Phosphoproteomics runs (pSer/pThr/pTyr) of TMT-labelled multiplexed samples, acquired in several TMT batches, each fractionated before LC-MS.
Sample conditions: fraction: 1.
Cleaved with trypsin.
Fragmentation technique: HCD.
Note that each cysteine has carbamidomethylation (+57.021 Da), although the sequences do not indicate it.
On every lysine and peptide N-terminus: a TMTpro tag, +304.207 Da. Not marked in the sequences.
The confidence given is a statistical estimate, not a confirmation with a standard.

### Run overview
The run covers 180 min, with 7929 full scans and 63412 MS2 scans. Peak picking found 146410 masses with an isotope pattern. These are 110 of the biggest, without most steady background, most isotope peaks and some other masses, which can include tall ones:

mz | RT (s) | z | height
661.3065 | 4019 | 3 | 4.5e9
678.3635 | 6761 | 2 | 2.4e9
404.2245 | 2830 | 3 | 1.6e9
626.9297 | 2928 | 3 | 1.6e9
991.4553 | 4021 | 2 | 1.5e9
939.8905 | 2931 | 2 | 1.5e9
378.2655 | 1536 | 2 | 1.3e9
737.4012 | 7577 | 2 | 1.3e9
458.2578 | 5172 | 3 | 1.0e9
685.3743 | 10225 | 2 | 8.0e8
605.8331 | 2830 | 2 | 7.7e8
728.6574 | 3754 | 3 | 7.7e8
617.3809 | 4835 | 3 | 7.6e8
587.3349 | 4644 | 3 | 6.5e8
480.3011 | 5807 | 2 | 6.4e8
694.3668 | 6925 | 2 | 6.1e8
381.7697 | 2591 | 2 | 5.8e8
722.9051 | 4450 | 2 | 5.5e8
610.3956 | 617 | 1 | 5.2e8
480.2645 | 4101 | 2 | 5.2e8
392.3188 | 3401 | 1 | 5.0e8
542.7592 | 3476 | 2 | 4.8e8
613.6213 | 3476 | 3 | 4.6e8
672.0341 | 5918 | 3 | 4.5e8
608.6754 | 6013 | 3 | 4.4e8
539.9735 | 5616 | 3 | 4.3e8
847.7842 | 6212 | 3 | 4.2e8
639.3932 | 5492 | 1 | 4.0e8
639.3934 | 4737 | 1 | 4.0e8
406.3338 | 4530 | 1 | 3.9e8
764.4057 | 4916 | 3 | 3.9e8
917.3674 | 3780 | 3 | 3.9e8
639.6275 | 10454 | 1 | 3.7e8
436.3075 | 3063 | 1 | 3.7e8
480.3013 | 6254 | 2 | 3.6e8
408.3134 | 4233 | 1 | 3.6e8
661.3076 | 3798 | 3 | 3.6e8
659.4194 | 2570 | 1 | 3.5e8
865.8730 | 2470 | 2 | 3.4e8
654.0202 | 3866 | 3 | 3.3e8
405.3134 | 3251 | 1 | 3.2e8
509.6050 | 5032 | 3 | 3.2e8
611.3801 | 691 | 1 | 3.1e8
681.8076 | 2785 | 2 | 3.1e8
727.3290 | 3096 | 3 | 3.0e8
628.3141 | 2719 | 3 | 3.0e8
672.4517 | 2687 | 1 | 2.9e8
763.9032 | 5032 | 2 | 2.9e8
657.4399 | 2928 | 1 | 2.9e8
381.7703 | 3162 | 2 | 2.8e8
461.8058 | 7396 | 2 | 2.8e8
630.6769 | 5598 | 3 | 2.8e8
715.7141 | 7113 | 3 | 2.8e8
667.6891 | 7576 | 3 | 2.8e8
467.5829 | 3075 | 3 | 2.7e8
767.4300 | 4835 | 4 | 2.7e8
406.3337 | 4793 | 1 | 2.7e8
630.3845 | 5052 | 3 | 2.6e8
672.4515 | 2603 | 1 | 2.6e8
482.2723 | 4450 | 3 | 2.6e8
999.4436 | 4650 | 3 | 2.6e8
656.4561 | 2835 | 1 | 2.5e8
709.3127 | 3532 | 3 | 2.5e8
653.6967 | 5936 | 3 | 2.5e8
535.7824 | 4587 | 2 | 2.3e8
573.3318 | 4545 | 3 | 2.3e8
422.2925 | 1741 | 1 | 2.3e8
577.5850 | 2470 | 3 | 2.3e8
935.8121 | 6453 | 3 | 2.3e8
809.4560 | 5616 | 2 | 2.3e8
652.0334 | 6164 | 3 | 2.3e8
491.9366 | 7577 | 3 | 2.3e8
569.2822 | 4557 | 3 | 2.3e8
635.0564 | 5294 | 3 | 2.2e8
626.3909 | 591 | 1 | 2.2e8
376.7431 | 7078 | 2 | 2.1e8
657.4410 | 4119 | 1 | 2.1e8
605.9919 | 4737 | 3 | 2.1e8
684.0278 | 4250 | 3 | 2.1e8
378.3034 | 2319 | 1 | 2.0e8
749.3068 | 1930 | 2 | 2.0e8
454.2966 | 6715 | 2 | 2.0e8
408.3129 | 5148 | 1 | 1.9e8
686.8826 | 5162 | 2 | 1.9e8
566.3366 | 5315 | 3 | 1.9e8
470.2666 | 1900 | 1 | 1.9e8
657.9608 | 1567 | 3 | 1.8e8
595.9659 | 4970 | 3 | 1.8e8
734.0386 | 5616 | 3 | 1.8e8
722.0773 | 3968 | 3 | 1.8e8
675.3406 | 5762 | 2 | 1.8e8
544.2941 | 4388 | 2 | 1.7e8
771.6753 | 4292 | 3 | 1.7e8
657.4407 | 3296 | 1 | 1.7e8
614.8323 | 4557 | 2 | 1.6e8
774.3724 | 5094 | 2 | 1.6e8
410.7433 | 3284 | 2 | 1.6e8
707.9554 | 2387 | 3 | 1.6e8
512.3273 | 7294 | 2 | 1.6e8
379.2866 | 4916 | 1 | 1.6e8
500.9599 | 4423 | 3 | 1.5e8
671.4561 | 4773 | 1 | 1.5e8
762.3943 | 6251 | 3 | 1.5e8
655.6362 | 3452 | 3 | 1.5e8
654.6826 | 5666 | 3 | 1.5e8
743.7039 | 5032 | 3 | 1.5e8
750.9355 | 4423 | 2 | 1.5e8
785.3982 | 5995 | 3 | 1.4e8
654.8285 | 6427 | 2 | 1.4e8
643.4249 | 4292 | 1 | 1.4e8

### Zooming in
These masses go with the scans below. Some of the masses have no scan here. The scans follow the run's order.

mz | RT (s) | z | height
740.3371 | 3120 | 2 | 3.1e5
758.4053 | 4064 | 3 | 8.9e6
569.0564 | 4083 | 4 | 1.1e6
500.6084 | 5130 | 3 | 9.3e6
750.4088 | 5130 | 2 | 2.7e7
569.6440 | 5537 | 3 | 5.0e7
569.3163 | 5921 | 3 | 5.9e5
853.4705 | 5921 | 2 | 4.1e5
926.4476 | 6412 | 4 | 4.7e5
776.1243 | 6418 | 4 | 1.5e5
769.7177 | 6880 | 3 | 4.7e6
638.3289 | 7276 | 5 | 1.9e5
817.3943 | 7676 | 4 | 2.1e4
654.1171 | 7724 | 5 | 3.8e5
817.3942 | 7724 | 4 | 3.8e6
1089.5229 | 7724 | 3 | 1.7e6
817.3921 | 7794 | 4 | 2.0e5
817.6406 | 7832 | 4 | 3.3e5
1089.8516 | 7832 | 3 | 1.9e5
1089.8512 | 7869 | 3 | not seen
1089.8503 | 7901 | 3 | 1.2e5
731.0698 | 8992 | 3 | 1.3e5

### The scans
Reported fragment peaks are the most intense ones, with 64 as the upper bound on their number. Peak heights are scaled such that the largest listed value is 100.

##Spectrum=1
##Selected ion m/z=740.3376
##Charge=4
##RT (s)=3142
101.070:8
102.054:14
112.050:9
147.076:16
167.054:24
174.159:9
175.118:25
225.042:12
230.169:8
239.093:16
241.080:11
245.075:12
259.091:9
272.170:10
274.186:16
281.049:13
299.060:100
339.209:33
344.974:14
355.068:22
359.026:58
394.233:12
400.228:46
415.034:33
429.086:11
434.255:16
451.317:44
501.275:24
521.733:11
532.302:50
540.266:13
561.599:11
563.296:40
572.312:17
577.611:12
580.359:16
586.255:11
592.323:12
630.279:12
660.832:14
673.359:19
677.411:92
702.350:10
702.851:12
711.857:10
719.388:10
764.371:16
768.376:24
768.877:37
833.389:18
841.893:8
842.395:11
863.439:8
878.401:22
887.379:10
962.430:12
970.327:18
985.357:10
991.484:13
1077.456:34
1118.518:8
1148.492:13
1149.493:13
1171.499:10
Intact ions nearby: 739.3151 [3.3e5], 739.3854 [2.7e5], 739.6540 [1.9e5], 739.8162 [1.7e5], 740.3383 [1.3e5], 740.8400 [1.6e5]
Best candidate: SGT[Phospho]PPRPGSVTNM[Oxidation]QADECTATPQR
Estimated confidence: 70%
Not ruled out: S[Phospho]GTPPRPGSVTNM[Oxidation]QADECTATPQR (30%)
Fragment matches, assuming the first:
175.12: y1
400.23: y3
501.28: y4
572.31: y5
673.36: y6
833.39: y7
962.43: y8
1077.46: y9
1148.49: y10
630.28: b3
660.83: b10^2+
768.38: b12^2+
841.89: b13^2+
532.30: b3-98
702.35: b11-18^2+
719.39: b12-98^2+
101.07: immonium Q
102.05: immonium E
702.85: b11-18^2+ iso1
768.88: b12^2+ iso1
842.40: b13^2+ iso1
1149.49: y10 iso1

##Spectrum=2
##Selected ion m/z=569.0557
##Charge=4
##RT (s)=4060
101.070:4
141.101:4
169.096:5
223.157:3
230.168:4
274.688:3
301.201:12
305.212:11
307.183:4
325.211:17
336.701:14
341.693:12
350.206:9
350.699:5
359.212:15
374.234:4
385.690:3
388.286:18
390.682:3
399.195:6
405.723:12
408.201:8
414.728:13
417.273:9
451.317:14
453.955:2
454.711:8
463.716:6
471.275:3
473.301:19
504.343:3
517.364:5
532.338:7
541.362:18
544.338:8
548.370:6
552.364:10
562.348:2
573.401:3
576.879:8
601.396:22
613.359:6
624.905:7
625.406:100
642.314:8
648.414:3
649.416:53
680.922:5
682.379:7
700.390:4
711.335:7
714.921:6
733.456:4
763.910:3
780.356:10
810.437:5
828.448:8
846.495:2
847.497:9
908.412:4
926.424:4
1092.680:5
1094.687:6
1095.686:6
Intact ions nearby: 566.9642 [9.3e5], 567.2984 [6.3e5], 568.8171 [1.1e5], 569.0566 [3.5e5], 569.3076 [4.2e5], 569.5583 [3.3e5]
Best candidate: S[Phospho]VAS[Phospho]SQPAKPTK
Estimated confidence: 80%
Not ruled out: S[Phospho]VASS[Phospho]QPAKPTK (20%)
Fragment matches, assuming the first:
451.32: y1
552.36: y2
649.42: y3
325.21: y3^2+
541.36: y4^2+
576.88: y5^2+
625.41: y6^2+
417.27: y6^3+
642.31: b3
680.92: y7-17^2+
473.30: b2-98
544.34: b3-98
711.34: b4-98
926.42: b6-98
763.91: b9-98^2+
141.10: internal PA-28
169.10: internal PA
504.34: internal AK
601.40: internal PAK
101.07: immonium Q
305.21: tag ion

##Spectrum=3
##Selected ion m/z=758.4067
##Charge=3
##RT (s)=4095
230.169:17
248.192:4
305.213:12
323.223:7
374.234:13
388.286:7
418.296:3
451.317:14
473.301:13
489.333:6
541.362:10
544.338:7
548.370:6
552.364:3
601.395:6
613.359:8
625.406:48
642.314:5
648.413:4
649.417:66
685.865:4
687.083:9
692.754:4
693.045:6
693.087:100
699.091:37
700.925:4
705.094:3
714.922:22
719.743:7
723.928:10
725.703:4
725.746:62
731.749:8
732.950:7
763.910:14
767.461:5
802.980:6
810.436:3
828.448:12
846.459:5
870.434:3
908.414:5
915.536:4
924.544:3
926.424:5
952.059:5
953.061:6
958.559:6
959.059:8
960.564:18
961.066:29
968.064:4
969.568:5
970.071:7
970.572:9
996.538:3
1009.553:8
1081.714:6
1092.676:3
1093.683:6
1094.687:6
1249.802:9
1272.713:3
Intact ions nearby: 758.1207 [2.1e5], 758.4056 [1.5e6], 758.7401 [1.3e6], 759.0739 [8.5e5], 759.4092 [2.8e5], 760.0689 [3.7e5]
Best candidate: S[Phospho]VAS[Phospho]SQPAKPTK
Estimated confidence: 90%
Not ruled out: S[Phospho]VASS[Phospho]QPAKPTK (5%)
Fragment matches, assuming the first:
451.32: y1
552.36: y2
649.42: y3
1081.71: y4
541.36: y4^2+
1249.80: y6
625.41: y6^2+
732.95: y8^2+
642.31: b3
767.46: y9-98^2+
802.98: y10-98^2+
473.30: b2-98
544.34: b3-98
926.42: b6-98
763.91: b9-98^2+
725.75: precursor-98^3+
601.40: internal PAK
305.21: tag ion

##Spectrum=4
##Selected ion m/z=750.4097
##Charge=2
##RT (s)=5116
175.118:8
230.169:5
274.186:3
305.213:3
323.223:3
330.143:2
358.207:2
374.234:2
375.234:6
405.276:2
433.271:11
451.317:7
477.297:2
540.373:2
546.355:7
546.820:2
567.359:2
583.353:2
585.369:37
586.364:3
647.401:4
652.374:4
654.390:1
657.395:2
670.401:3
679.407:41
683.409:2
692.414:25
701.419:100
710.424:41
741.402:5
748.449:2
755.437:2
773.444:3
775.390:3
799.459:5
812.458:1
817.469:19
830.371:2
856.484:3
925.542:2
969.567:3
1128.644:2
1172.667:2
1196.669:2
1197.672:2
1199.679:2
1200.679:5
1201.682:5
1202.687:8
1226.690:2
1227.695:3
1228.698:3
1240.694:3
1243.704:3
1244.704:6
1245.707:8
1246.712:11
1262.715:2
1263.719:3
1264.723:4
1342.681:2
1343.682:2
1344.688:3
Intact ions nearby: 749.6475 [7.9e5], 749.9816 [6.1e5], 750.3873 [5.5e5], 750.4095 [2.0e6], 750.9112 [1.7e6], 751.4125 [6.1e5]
Best candidate: QITTS[Phospho]PITVR
Estimated confidence: 99%
Not ruled out: n/a
Fragment matches:
175.12: y1
274.19: y2
375.23: y3
585.37: y5
433.27: b1
546.36: b2
647.40: b3
748.45: b4
358.21: y3-17
567.36: y5-18
654.39: y6-98
755.44: y7-98
856.48: y8-98
969.57: y9-98
817.47: b5-98
1128.64: b8-98
405.28: a1
701.42: precursor-98^2+
741.40: precursor-18^2+
305.21: tag ion

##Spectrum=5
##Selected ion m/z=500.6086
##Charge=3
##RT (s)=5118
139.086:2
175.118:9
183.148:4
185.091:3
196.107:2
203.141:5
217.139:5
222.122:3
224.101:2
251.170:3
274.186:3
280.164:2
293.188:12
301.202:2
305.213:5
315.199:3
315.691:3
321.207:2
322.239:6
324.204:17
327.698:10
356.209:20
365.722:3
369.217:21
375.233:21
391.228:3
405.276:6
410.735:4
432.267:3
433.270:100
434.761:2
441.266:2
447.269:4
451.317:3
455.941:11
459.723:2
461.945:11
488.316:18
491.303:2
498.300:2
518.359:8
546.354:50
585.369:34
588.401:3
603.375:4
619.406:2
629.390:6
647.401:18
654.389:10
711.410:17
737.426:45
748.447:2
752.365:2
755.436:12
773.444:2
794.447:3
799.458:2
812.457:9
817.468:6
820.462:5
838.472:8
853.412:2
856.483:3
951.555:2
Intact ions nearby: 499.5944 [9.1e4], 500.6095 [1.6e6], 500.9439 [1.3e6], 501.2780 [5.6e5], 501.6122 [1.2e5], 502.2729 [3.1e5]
Same neutral mass as scan 4, in a different charge state and at about the same time. The peaks in common include scan 4's b1, b2, b3, b4, y1, y2, y3 and y5.
Best candidate: QITTS[Phospho]PITVR
Estimated confidence: 99%
Not ruled out: n/a
Fragment matches:
175.12: y1
274.19: y2
375.23: y3
488.32: y4
585.37: y5
293.19: y5^2+
752.37: y6
853.41: y7
433.27: b1
546.35: b2
647.40: b3
748.45: b4
654.39: y6-98
327.70: y6-98^2+
755.44: y7-98
856.48: y8-98
629.39: b3-18
817.47: b5-98
405.28: a1
518.36: a2
619.41: a3
305.21: tag ion

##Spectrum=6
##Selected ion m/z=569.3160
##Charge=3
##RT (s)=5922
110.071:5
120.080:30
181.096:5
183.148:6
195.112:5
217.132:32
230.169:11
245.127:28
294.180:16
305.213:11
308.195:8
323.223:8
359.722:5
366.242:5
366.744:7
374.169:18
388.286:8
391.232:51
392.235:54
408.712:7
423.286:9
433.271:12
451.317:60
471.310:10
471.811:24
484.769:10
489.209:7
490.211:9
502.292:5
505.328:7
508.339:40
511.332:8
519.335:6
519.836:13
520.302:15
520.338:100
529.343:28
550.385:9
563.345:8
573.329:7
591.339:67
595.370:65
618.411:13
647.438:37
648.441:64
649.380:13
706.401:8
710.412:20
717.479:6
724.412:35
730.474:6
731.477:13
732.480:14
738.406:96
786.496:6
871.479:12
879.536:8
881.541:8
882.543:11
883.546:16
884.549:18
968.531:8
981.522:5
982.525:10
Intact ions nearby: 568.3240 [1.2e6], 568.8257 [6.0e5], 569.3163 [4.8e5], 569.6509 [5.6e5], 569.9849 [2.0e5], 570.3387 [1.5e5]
Best candidate: QSAFPFESGK
Estimated confidence: 99%
Not ruled out: n/a
Fragment matches:
451.32: y1
508.34: y2
595.37: y3
724.41: y4
871.48: y5
968.53: y6
484.77: y6^2+
433.27: b1
520.30: b2
591.34: b3
738.41: b4
982.53: b6
706.40: y4-18
502.29: b2-18
573.33: b3-18
563.35: a3
710.41: a4
374.17: internal PFE
120.08: immonium F
305.21: tag ion

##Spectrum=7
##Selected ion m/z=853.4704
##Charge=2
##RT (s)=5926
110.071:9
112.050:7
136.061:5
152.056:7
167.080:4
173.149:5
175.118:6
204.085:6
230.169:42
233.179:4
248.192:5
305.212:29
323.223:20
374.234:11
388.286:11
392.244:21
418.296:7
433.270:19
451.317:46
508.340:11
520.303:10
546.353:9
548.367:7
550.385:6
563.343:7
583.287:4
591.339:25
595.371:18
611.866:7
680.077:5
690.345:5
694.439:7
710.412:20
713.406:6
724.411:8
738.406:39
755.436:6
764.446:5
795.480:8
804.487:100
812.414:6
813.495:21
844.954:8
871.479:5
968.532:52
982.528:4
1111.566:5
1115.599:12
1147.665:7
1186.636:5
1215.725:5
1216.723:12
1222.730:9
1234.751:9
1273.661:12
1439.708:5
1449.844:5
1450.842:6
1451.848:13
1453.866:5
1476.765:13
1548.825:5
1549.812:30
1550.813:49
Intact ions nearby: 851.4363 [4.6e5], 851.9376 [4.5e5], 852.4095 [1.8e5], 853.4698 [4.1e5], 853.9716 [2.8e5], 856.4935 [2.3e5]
Same neutral mass as scan 6, in a different charge state and at about the same time. The peaks in common include that scan's b4, b6, y1, y2, y3, y4, y5 and y6.
Best candidate: QSAFPFESGK
Estimated confidence: 99%
Not ruled out: n/a
Fragment matches:
451.32: y1
508.34: y2
595.37: y3
724.41: y4
871.48: y5
968.53: y6
1115.60: y7
1186.64: y8
1273.66: y9
433.27: b1
520.30: b2
591.34: b3
738.41: b4
982.53: b6
1111.57: b7
563.34: a3
710.41: a4
844.95: precursor-17^2+
305.21: tag ion

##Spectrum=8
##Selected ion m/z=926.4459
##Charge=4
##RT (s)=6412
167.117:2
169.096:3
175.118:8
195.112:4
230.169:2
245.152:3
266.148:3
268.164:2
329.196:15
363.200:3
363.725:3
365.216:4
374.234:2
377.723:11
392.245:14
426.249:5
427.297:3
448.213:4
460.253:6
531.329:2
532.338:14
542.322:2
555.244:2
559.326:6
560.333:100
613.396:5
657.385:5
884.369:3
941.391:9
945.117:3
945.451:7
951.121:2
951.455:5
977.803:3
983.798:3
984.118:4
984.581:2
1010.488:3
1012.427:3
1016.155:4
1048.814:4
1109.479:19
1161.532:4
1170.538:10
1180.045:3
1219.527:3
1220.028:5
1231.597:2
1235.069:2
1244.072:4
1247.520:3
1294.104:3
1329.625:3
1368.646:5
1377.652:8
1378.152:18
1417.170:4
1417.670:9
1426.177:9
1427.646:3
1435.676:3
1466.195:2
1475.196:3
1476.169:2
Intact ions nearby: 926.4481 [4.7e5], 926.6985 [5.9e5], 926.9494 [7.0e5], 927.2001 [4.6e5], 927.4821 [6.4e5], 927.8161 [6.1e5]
Best candidate: SPAPPPPAVFPAARPEPGEGLSS[Phospho]PAGGSYETGDR
Estimated confidence: 75%
Not ruled out: SPAPPPPAVFPAARPEPGEGLS[Phospho]SPAGGSYETGDR (10%); anything else (15%)
Fragment matches, assuming the first:
175.12: y1
448.21: y4
884.37: y8
941.39: y9
1012.43: y10
1109.48: y11
555.24: y11^2+
1219.53: y24^2+
392.25: b1
560.33: b3
657.39: b4
1170.54: y24-98^2+
1244.07: y25-98^2+
1377.65: y28-98^2+
1426.18: y29-98^2+
542.32: b3-18
532.34: a3
167.12: internal PP-28
169.10: internal PA
195.11: internal PP
266.15: internal PAP
268.16: internal PAV
363.20: internal PAPP
365.22: internal PPAV
460.25: internal PAPPP
1220.03: y24^2+ iso1
1378.15: y28-98^2+ iso1

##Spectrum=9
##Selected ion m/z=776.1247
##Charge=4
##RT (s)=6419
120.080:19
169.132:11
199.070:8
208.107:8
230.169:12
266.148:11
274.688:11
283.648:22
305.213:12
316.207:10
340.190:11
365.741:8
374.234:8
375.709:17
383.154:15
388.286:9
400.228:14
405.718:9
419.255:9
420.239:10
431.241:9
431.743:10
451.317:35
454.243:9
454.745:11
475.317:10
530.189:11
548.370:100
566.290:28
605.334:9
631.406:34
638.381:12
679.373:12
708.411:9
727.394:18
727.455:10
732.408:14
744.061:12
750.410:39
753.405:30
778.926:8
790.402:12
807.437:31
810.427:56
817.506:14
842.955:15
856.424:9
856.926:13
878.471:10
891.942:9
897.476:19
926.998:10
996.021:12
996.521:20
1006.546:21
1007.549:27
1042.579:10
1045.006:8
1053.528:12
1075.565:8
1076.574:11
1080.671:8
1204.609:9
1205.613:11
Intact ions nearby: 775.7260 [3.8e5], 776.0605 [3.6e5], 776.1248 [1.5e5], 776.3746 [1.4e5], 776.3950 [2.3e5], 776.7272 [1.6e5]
Best candidate: NM[Oxidation]LAFSS[Phospho]PAAGGVCEPLKS[Phospho]PQR
Estimated confidence: 90%
Not ruled out: NM[Oxidation]LAFS[Phospho]SPAAGGVCEPLKS[Phospho]PQR (10%)
Fragment matches, assuming the first:
400.23: y3
605.33: y7^2+
856.42: y12^2+
891.94: y13^2+
419.26: b1
566.29: b2
679.37: b3
750.41: b4
897.48: b5
790.40: y10-18^2+
778.93: y11-98^2+
807.44: y12-98^2+
842.96: y13-98^2+
878.47: y14-98^2+
927.00: y15-98^2+
1053.53: b7-98
120.08: immonium F
305.21: tag ion
856.93: y12^2+ iso1

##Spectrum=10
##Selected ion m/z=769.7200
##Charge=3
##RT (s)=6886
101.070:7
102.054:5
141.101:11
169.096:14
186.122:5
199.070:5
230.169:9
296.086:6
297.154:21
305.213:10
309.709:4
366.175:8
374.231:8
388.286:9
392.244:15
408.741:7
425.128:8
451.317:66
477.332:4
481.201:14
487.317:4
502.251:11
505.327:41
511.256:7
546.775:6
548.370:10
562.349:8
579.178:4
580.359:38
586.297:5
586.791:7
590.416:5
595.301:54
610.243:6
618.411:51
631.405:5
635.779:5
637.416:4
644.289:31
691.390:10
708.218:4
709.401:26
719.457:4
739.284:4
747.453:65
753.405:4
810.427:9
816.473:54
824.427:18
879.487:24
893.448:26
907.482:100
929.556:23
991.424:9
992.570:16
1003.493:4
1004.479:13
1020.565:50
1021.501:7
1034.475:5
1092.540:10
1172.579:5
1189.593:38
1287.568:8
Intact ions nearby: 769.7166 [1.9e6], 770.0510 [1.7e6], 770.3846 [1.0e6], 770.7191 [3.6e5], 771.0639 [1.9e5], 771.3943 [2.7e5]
Best candidate: SLLECIPAQS[Phospho]DEEK
Estimated confidence: 99%
Not ruled out: n/a
Fragment matches:
451.32: y1
580.36: y2
709.40: y3
824.43: y4
991.42: y5
1287.57: y8
644.29: y8^2+
392.24: b1
505.33: b2
618.41: b3
747.45: b4
907.48: b5
1020.57: b6
562.35: y2-18
691.39: y3-18
893.45: y5-98
1021.50: y6-98
511.26: y6-98^2+
1092.54: y7-98
546.78: y7-98^2+
1189.59: y8-98
595.30: y8-98^2+
635.78: y8-17^2+
487.32: b2-18
477.33: a2
590.42: a3
719.46: a4
879.49: a5
992.57: a6
141.10: internal PA-28
169.10: internal PA
297.15: internal PAQ
579.18: internal PAQS[Phospho]D
708.22: internal PAQS[Phospho]DE
101.07: immonium Q
102.05: immonium E
305.21: tag ion

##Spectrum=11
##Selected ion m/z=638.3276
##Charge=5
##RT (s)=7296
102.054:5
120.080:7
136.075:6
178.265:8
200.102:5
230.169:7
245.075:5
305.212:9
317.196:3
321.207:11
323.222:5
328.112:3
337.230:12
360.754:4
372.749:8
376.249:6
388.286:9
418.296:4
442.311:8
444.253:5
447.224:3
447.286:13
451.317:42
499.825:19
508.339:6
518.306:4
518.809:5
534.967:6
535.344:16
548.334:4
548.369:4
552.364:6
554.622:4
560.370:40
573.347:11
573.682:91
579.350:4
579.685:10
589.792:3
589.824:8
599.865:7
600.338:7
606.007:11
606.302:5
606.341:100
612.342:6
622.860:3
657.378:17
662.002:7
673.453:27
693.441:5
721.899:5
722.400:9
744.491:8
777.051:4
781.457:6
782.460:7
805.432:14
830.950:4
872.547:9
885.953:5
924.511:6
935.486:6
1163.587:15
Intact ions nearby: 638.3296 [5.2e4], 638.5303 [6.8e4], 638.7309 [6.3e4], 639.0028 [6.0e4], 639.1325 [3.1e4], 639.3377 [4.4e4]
Best candidate: LAALALASSENSSTPEECEEVNEK at M+1
Estimated confidence: 75%
Not ruled out: anything else (25%)
Fragment matches:
451.32: y1
418.30: b1
560.37: b3
673.45: b4
744.49: b5
102.05: immonium E
305.21: tag ion

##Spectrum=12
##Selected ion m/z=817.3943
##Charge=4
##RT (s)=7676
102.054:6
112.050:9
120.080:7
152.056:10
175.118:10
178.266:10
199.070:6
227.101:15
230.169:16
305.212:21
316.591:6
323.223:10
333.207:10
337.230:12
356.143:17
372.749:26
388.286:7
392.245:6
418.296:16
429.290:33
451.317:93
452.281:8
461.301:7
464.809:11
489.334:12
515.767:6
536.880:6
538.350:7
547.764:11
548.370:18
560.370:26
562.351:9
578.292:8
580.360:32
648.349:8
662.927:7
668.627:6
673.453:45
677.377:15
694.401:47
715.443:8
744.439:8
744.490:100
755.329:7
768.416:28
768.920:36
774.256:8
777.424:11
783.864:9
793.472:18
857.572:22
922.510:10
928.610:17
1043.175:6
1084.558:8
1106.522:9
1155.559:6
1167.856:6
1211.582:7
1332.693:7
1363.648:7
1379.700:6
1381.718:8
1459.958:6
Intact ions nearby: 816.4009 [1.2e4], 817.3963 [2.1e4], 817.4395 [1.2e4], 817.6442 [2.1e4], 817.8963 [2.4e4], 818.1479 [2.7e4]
Best candidate: LAALALASSENSST[Phospho]PEECEEVNEK
Estimated confidence: 30%
Not ruled out: LAALALASS[Phospho]ENSSTPEECEEVNEK (20%); LAALALASSENS[Phospho]STPEECEEVNEK (15%); LAALALAS[Phospho]SENSSTPEECEEVNEK (15%); anything else (20%)
Fragment matches, assuming the first:
451.32: y1
580.36: y2
694.40: y3
793.47: y4
922.51: y5
1211.58: y7
783.86: y10^2+
418.30: b1
489.33: b2
560.37: b3
673.45: b4
744.49: b5
857.57: b6
928.61: b7
562.35: y2-18
677.38: y3-17
227.10: internal PE
356.14: internal PEE
774.26: internal PEECEE
102.05: immonium E
305.21: tag ion

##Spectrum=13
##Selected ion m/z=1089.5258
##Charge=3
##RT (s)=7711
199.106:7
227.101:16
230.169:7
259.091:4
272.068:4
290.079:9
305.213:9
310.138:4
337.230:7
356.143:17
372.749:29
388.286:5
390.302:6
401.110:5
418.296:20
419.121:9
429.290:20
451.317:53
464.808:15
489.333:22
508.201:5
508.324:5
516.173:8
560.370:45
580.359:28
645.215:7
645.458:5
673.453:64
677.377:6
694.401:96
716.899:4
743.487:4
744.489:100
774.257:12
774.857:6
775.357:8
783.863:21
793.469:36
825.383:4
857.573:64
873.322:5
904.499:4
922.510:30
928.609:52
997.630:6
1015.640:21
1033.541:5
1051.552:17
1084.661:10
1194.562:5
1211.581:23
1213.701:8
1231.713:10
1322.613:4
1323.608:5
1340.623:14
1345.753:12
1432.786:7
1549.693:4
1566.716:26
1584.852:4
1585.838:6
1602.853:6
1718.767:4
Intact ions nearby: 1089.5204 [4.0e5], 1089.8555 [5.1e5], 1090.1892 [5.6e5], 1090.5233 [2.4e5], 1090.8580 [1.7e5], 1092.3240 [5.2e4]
Best candidate: LAALALASSENSST[Phospho]PEECEEVNEK
Estimated confidence: 80%
Not ruled out: LAALALASSENSS[Phospho]TPEECEEVNEK (15%)
Fragment matches, assuming the first:
451.32: y1
580.36: y2
694.40: y3
793.47: y4
922.51: y5
1051.55: y6
1211.58: y7
1340.62: y8
1566.72: y10
783.86: y10^2+
418.30: b1
489.33: b2
560.37: b3
673.45: b4
744.49: b5
857.57: b6
928.61: b7
1015.64: b8
1231.71: b10
1345.75: b11
1432.79: b12
677.38: y3-17
904.50: y5-18
1033.54: y6-18
1194.56: y7-17
1322.61: y8-18
1323.61: y8-17
1549.69: y10-17
774.86: y10-18^2+
825.38: y11-98^2+
997.63: b8-18
1084.66: b9-18
1213.70: b10-18
1602.85: b14-98
390.30: a1
645.46: a4
199.11: internal PE-28
227.10: internal PE
259.09: internal EE
272.07: internal EC-18
290.08: internal EC
356.14: internal PEE
401.11: internal EEC-18
419.12: internal EEC
516.17: internal PEEC
645.22: internal PEECE
774.26: internal PEECEE
305.21: tag ion
775.36: y10-18^2+ iso1

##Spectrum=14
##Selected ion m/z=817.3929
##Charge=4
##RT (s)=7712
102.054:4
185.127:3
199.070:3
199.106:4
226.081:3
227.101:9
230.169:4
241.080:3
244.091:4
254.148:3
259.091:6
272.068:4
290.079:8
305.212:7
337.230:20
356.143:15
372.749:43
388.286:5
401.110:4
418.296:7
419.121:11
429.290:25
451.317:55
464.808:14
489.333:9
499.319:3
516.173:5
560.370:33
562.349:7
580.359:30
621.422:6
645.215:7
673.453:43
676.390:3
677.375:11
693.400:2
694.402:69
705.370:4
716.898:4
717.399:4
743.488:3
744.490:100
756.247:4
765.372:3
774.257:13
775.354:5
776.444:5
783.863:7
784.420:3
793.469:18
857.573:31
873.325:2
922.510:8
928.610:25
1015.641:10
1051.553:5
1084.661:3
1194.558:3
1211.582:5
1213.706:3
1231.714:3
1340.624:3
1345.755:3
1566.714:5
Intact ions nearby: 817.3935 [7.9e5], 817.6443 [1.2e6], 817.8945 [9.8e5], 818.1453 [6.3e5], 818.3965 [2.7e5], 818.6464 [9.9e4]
Best candidate: LAALALASSENSST[Phospho]PEECEEVNEK
Estimated confidence: 55%
Not ruled out: LAALALASSENSS[Phospho]TPEECEEVNEK (35%); LAALALASSENS[Phospho]STPEECEEVNEK (10%)
Fragment matches, assuming the first:
451.32: y1
580.36: y2
694.40: y3
793.47: y4
922.51: y5
1051.55: y6
1211.58: y7
1340.62: y8
1566.71: y10
783.86: y10^2+
418.30: b1
489.33: b2
560.37: b3
673.45: b4
744.49: b5
857.57: b6
928.61: b7
1015.64: b8
1231.71: b10
1345.76: b11
562.35: y2-18
676.39: y3-18
677.38: y3-17
776.44: y4-17
1194.56: y7-17
775.35: y10-17^2+
1084.66: b9-18
1213.71: b10-18
185.13: internal AL
199.11: internal PE-28
226.08: internal EN-18
227.10: internal PE
241.08: internal EE-18
244.09: internal EN
259.09: internal EE
272.07: internal EC-18
290.08: internal EC
356.14: internal PEE
401.11: internal EEC-18
419.12: internal EEC
516.17: internal PEEC
645.22: internal PEECE
774.26: internal PEECEE
102.05: immonium E
305.21: tag ion

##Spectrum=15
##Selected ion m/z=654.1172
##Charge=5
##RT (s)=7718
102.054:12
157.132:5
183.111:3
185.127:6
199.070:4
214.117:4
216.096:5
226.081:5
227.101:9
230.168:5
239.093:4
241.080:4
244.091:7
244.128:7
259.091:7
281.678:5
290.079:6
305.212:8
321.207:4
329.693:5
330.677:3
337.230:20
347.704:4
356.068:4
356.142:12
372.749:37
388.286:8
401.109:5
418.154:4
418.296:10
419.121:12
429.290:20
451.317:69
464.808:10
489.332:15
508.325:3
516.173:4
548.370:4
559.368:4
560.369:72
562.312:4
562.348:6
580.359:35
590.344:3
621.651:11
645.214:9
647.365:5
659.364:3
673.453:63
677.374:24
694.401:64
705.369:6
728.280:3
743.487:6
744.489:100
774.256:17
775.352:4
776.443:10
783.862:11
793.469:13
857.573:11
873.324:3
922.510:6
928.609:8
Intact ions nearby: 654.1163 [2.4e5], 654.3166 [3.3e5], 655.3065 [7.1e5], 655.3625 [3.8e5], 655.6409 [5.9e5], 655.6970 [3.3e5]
Best candidate: LAALALASSENSST[Phospho]PEECEEVNEK
Estimated confidence: 35%
Not ruled out: LAALALASS[Phospho]ENSSTPEECEEVNEK (20%); LAALALASSENS[Phospho]STPEECEEVNEK (20%); LAALALASSENSS[Phospho]TPEECEEVNEK (15%)
Fragment matches, assuming the first:
451.32: y1
580.36: y2
694.40: y3
347.70: y3^2+
793.47: y4
922.51: y5
783.86: y10^2+
418.30: b1
489.33: b2
560.37: b3
673.45: b4
744.49: b5
857.57: b6
928.61: b7
562.35: y2-18
281.68: y2-18^2+
677.37: y3-17
776.44: y4-17
775.35: y10-17^2+
157.13: internal AL-28
185.13: internal AL
214.12: internal VN
216.10: internal EN-28
226.08: internal EN-18
227.10: internal PE
241.08: internal EE-18
244.09: internal EN
259.09: internal EE
290.08: internal EC
356.14: internal PEE
401.11: internal EEC-18
418.15: internal SSEN
419.12: internal EEC
516.17: internal PEEC
645.21: internal PEECE
774.26: internal PEECEE
102.05: immonium E
305.21: tag ion

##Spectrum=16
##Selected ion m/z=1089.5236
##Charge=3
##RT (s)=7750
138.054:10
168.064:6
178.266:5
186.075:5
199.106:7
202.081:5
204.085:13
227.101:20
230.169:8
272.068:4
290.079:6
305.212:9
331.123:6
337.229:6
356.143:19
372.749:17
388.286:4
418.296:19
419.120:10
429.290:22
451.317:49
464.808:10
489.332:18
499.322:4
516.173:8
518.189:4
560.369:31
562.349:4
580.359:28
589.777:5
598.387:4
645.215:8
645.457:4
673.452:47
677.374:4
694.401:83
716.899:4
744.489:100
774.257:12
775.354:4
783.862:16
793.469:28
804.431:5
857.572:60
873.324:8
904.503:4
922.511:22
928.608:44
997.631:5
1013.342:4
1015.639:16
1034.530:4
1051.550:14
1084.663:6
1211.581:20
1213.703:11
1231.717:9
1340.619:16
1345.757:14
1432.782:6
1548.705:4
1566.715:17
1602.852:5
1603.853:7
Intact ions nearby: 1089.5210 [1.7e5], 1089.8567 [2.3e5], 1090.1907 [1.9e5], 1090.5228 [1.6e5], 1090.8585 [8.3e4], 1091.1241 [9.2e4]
Best candidate: LAALALASSENSST[Phospho]PEECEEVNEK
Estimated confidence: 65%
Not ruled out: LAALALASSENSS[Phospho]TPEECEEVNEK (30%)
Fragment matches, assuming the first:
451.32: y1
580.36: y2
694.40: y3
793.47: y4
922.51: y5
1051.55: y6
1211.58: y7
1340.62: y8
1566.72: y10
783.86: y10^2+
418.30: b1
489.33: b2
560.37: b3
673.45: b4
744.49: b5
857.57: b6
928.61: b7
1015.64: b8
1231.72: b10
1345.76: b11
1432.78: b12
562.35: y2-18
677.37: y3-17
904.50: y5-18
1034.53: y6-17
1548.71: y10-18
775.35: y10-17^2+
997.63: b8-18
1084.66: b9-18
1213.70: b10-18
1602.85: b14-98
645.46: a4
199.11: internal PE-28
202.08: internal NS
227.10: internal PE
272.07: internal EC-18
290.08: internal EC
331.12: internal SEN
356.14: internal PEE
419.12: internal EEC
516.17: internal PEEC
518.19: internal CEEV
645.22: internal PEECE
774.26: internal PEECEE
305.21: tag ion
1603.85: b14-98 iso1

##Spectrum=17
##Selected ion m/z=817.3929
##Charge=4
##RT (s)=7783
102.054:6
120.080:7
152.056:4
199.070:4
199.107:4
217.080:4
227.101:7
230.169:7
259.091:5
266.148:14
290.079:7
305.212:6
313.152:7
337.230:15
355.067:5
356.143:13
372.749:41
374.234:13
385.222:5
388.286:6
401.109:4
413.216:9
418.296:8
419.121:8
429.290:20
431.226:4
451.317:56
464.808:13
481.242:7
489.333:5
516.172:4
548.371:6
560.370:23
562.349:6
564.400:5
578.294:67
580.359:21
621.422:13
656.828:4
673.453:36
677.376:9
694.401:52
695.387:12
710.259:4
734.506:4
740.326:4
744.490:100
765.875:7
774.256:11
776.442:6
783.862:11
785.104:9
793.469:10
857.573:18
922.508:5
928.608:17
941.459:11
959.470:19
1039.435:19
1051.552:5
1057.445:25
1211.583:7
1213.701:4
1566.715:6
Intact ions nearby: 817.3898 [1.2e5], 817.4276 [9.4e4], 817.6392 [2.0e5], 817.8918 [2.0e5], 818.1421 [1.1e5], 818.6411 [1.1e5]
Best candidate: LAALALASS[Phospho]ENSSTPEECEEVNEK
Estimated confidence: 30%
Not ruled out: LAALALAS[Phospho]SENSSTPEECEEVNEK (20%); LAALALASSENSST[Phospho]PEECEEVNEK (20%); LAALALASSENS[Phospho]STPEECEEVNEK (15%); anything else (15%)
Fragment matches, assuming the first:
451.32: y1
580.36: y2
694.40: y3
793.47: y4
922.51: y5
1051.55: y6
1211.58: y7
1566.72: y10
783.86: y10^2+
418.30: b1
489.33: b2
560.37: b3
673.45: b4
744.49: b5
857.57: b6
928.61: b7
562.35: y2-18
677.38: y3-17
776.44: y4-17
1213.70: b10-98
199.11: internal TP
227.10: internal PE
259.09: internal EE
290.08: internal EC
356.14: internal PEE
401.11: internal EEC-18
419.12: internal EEC
516.17: internal PEEC
774.26: internal PEECEE
102.05: immonium E
305.21: tag ion

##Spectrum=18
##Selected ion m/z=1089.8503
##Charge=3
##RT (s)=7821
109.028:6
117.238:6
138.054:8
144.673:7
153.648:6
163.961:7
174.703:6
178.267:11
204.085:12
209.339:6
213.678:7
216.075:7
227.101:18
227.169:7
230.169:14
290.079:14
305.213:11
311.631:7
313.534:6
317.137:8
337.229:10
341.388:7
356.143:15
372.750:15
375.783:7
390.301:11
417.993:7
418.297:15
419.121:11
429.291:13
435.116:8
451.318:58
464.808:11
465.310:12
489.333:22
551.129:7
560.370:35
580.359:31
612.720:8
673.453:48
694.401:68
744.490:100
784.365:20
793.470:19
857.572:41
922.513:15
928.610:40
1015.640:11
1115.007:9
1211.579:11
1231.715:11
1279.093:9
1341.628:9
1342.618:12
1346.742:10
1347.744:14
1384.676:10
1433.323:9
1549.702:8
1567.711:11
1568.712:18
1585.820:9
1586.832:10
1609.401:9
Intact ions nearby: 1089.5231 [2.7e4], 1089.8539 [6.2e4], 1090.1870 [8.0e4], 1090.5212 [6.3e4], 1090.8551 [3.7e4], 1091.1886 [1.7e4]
Best candidate: LAALALASSEN[Deamidated]S[Phospho]STPEECEEVNEK
Estimated confidence: 90%
Not ruled out: n/a
Fragment matches:
451.32: y1
580.36: y2
694.40: y3
793.47: y4
922.51: y5
1211.58: y7
418.30: b1
489.33: b2
560.37: b3
673.45: b4
744.49: b5
857.57: b6
928.61: b7
1015.64: b8
1231.72: b10
1346.74: b11
1549.70: y10-17
390.30: a1
227.10: internal PE
290.08: internal EC
356.14: internal PEE
419.12: internal EEC
305.21: tag ion
1347.74: b11 iso1

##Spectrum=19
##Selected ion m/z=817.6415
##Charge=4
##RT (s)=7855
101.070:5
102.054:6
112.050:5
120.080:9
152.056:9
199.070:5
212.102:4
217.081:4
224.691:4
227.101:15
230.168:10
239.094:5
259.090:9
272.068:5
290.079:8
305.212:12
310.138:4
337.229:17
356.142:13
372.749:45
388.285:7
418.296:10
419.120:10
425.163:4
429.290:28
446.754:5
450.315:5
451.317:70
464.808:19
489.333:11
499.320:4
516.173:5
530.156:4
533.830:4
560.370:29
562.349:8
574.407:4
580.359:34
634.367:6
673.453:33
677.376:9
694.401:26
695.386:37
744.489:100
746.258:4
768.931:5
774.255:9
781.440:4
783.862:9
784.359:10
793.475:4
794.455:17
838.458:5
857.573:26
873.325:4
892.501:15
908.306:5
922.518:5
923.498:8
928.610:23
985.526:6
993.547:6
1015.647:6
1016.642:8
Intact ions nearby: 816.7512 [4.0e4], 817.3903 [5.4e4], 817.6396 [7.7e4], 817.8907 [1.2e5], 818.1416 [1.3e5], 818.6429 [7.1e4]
Best candidate: LAALALASS[Phospho]ENSSTPEECEEVN[Deamidated]EK
Estimated confidence: 40%
Not ruled out: LAALALASSENSST[Phospho]PEECEEVNEK at M+1 (10%); LAALALASS[Phospho]EN[Deamidated]SSTPEECEEVNEK (10%); LAALALASS[Phospho]ENSSTPEECEEVNEK at M+1 (5%); anything else (35%)
Fragment matches, assuming the first:
451.32: y1
580.36: y2
695.39: y3
794.46: y4
923.50: y5
784.36: y10^2+
418.30: b1
489.33: b2
560.37: b3
673.45: b4
744.49: b5
857.57: b6
928.61: b7
1015.65: b8
562.35: y2-18
677.38: y3-18
227.10: internal PE
259.09: internal EE
272.07: internal EC-18
290.08: internal EC
356.14: internal PEE
419.12: internal EEC
516.17: internal PEEC
774.26: internal PEECEE
102.05: immonium E
305.21: tag ion
1016.64: b8 iso1

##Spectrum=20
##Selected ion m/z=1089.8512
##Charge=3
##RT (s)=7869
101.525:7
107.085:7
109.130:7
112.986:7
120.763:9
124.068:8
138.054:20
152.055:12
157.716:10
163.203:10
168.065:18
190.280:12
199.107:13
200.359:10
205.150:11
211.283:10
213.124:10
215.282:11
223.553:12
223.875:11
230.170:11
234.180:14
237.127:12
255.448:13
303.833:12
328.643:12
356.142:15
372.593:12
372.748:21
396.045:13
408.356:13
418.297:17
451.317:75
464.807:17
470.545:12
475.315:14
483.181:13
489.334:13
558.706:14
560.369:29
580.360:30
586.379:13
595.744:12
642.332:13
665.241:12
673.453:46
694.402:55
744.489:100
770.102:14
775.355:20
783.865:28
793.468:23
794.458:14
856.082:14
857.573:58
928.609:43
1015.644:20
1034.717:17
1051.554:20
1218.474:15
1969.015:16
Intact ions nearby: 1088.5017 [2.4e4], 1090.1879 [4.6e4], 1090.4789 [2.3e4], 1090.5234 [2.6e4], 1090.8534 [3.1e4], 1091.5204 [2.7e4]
The same precursor as scan 18. A modification may sit on another residue here, which would move the fragments between the two sites. Recurring here: that scan's b5, b6, b7, b8, y1, y2, y3 and y4.
Best candidate: LAALALASS[Phospho]EN[Deamidated]SSTPEECEEVNEK
Estimated confidence: 65%
Not ruled out: LAALALASSENSST[Phospho]PEECEEVNEK at M+1 (5%); LAALALASS[Phospho]ENSSTPEECEEVNEK at M+1 (5%); anything else (25%)
Fragment matches, assuming the first:
451.32: y1
580.36: y2
694.40: y3
793.47: y4
1051.55: y6
783.87: y10^2+
418.30: b1
489.33: b2
560.37: b3
673.45: b4
744.49: b5
857.57: b6
928.61: b7
1015.64: b8
775.36: y10-17^2+
199.11: internal TP
356.14: internal PEE

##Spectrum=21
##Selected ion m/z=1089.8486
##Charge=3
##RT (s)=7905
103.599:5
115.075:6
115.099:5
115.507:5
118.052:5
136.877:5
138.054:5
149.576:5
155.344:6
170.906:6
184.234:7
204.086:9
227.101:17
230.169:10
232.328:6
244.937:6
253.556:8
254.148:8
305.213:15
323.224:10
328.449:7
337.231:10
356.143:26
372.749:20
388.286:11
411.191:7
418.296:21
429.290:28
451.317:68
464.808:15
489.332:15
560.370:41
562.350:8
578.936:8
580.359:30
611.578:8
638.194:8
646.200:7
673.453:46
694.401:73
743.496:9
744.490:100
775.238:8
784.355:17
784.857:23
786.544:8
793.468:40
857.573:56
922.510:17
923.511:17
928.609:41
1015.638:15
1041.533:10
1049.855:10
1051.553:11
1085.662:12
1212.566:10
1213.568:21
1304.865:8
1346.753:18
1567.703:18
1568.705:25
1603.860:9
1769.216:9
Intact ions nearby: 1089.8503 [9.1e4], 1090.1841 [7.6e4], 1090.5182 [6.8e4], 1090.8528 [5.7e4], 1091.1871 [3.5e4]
Same precursor as scan 18. A modification may sit on another residue here, which would move the fragments between the two sites. The peaks in common include that scan's b6, b7, b8, y1, y2, y3, y4 and y5.
Best candidate: LAALALASS[Phospho]EN[Deamidated]SSTPEECEEVNEK
Estimated confidence: 80%
Not ruled out: anything else (20%)
Fragment matches:
451.32: y1
580.36: y2
694.40: y3
793.47: y4
922.51: y5
1051.55: y6
418.30: b1
489.33: b2
560.37: b3
673.45: b4
744.49: b5
857.57: b6
928.61: b7
1015.64: b8
562.35: y2-18
227.10: internal PE
356.14: internal PEE
305.21: tag ion
923.51: y5 iso1

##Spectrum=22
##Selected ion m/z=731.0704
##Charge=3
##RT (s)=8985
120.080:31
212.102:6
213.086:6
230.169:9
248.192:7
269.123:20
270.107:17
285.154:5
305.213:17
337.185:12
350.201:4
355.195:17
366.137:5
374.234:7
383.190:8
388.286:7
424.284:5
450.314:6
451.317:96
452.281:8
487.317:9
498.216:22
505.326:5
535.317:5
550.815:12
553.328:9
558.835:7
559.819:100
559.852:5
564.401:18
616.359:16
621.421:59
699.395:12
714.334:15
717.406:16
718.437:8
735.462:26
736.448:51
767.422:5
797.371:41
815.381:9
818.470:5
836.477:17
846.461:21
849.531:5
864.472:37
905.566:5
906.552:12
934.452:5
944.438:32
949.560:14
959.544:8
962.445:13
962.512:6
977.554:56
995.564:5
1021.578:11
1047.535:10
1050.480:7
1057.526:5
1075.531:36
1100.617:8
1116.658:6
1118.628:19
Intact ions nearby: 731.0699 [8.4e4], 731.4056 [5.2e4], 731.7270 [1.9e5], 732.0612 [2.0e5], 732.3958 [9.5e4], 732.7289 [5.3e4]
Best candidate: S[Phospho]LETFLPNGINGIK
Estimated confidence: 98%
Not ruled out: n/a
Fragment matches:
451.32: y1
564.40: y2
621.42: y3
735.46: y4
905.57: y6
1116.66: y8
558.84: y8^2+
714.33: b3
815.38: b4
962.45: b5
1075.53: b6
718.44: y4-17
487.32: b2-98
616.36: b3-98
717.41: b4-98
797.37: b4-18
864.47: b5-98
944.44: b5-18
977.55: b6-98
1057.53: b6-18
934.45: a5
1047.54: a6
212.10: internal PN
269.12: internal PNG
285.15: internal NGI
120.08: immonium F
305.21: tag ion

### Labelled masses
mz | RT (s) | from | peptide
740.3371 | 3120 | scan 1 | SGT[Phospho]PPRPGSVTNM[Oxidation]QADECTATPQR (site uncertain)
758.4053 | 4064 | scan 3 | S[Phospho]VAS[Phospho]SQPAKPTK (site uncertain)
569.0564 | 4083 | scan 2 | S[Phospho]VAS[Phospho]SQPAKPTK (site uncertain)
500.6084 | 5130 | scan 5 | QITTS[Phospho]PITVR
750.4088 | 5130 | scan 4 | QITTS[Phospho]PITVR
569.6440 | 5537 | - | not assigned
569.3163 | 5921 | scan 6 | QSAFPFESGK
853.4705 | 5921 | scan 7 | QSAFPFESGK
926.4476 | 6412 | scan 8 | SPAPPPPAVFPAARPEPGEGLSS[Phospho]PAGGSYETGDR (site uncertain)
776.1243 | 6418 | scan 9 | NM[Oxidation]LAFSS[Phospho]PAAGGVCEPLKS[Phospho]PQR (site uncertain)
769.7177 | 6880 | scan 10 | SLLECIPAQS[Phospho]DEEK
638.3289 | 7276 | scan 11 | LAALALASSENSSTPEECEEVNEK at M+1 (uncertain)
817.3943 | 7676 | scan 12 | LAALALASSENSST[Phospho]PEECEEVNEK (site uncertain)
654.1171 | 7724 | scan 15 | LAALALASSENSST[Phospho]PEECEEVNEK (site uncertain)
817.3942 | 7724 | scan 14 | LAALALASSENSST[Phospho]PEECEEVNEK (site uncertain)
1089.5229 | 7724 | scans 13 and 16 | LAALALASSENSST[Phospho]PEECEEVNEK (site uncertain)
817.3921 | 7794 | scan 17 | LAALALASS[Phospho]ENSSTPEECEEVNEK (site uncertain)
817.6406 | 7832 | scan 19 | LAALALASS[Phospho]ENSSTPEECEEVN[Deamidated]EK (only a guess)
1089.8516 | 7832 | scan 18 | LAALALASSEN[Deamidated]S[Phospho]STPEECEEVNEK
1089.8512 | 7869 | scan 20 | LAALALASS[Phospho]EN[Deamidated]SSTPEECEEVNEK (uncertain)
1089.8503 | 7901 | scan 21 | LAALALASS[Phospho]EN[Deamidated]SSTPEECEEVNEK (uncertain)
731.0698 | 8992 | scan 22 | S[Phospho]LETFLPNGINGIK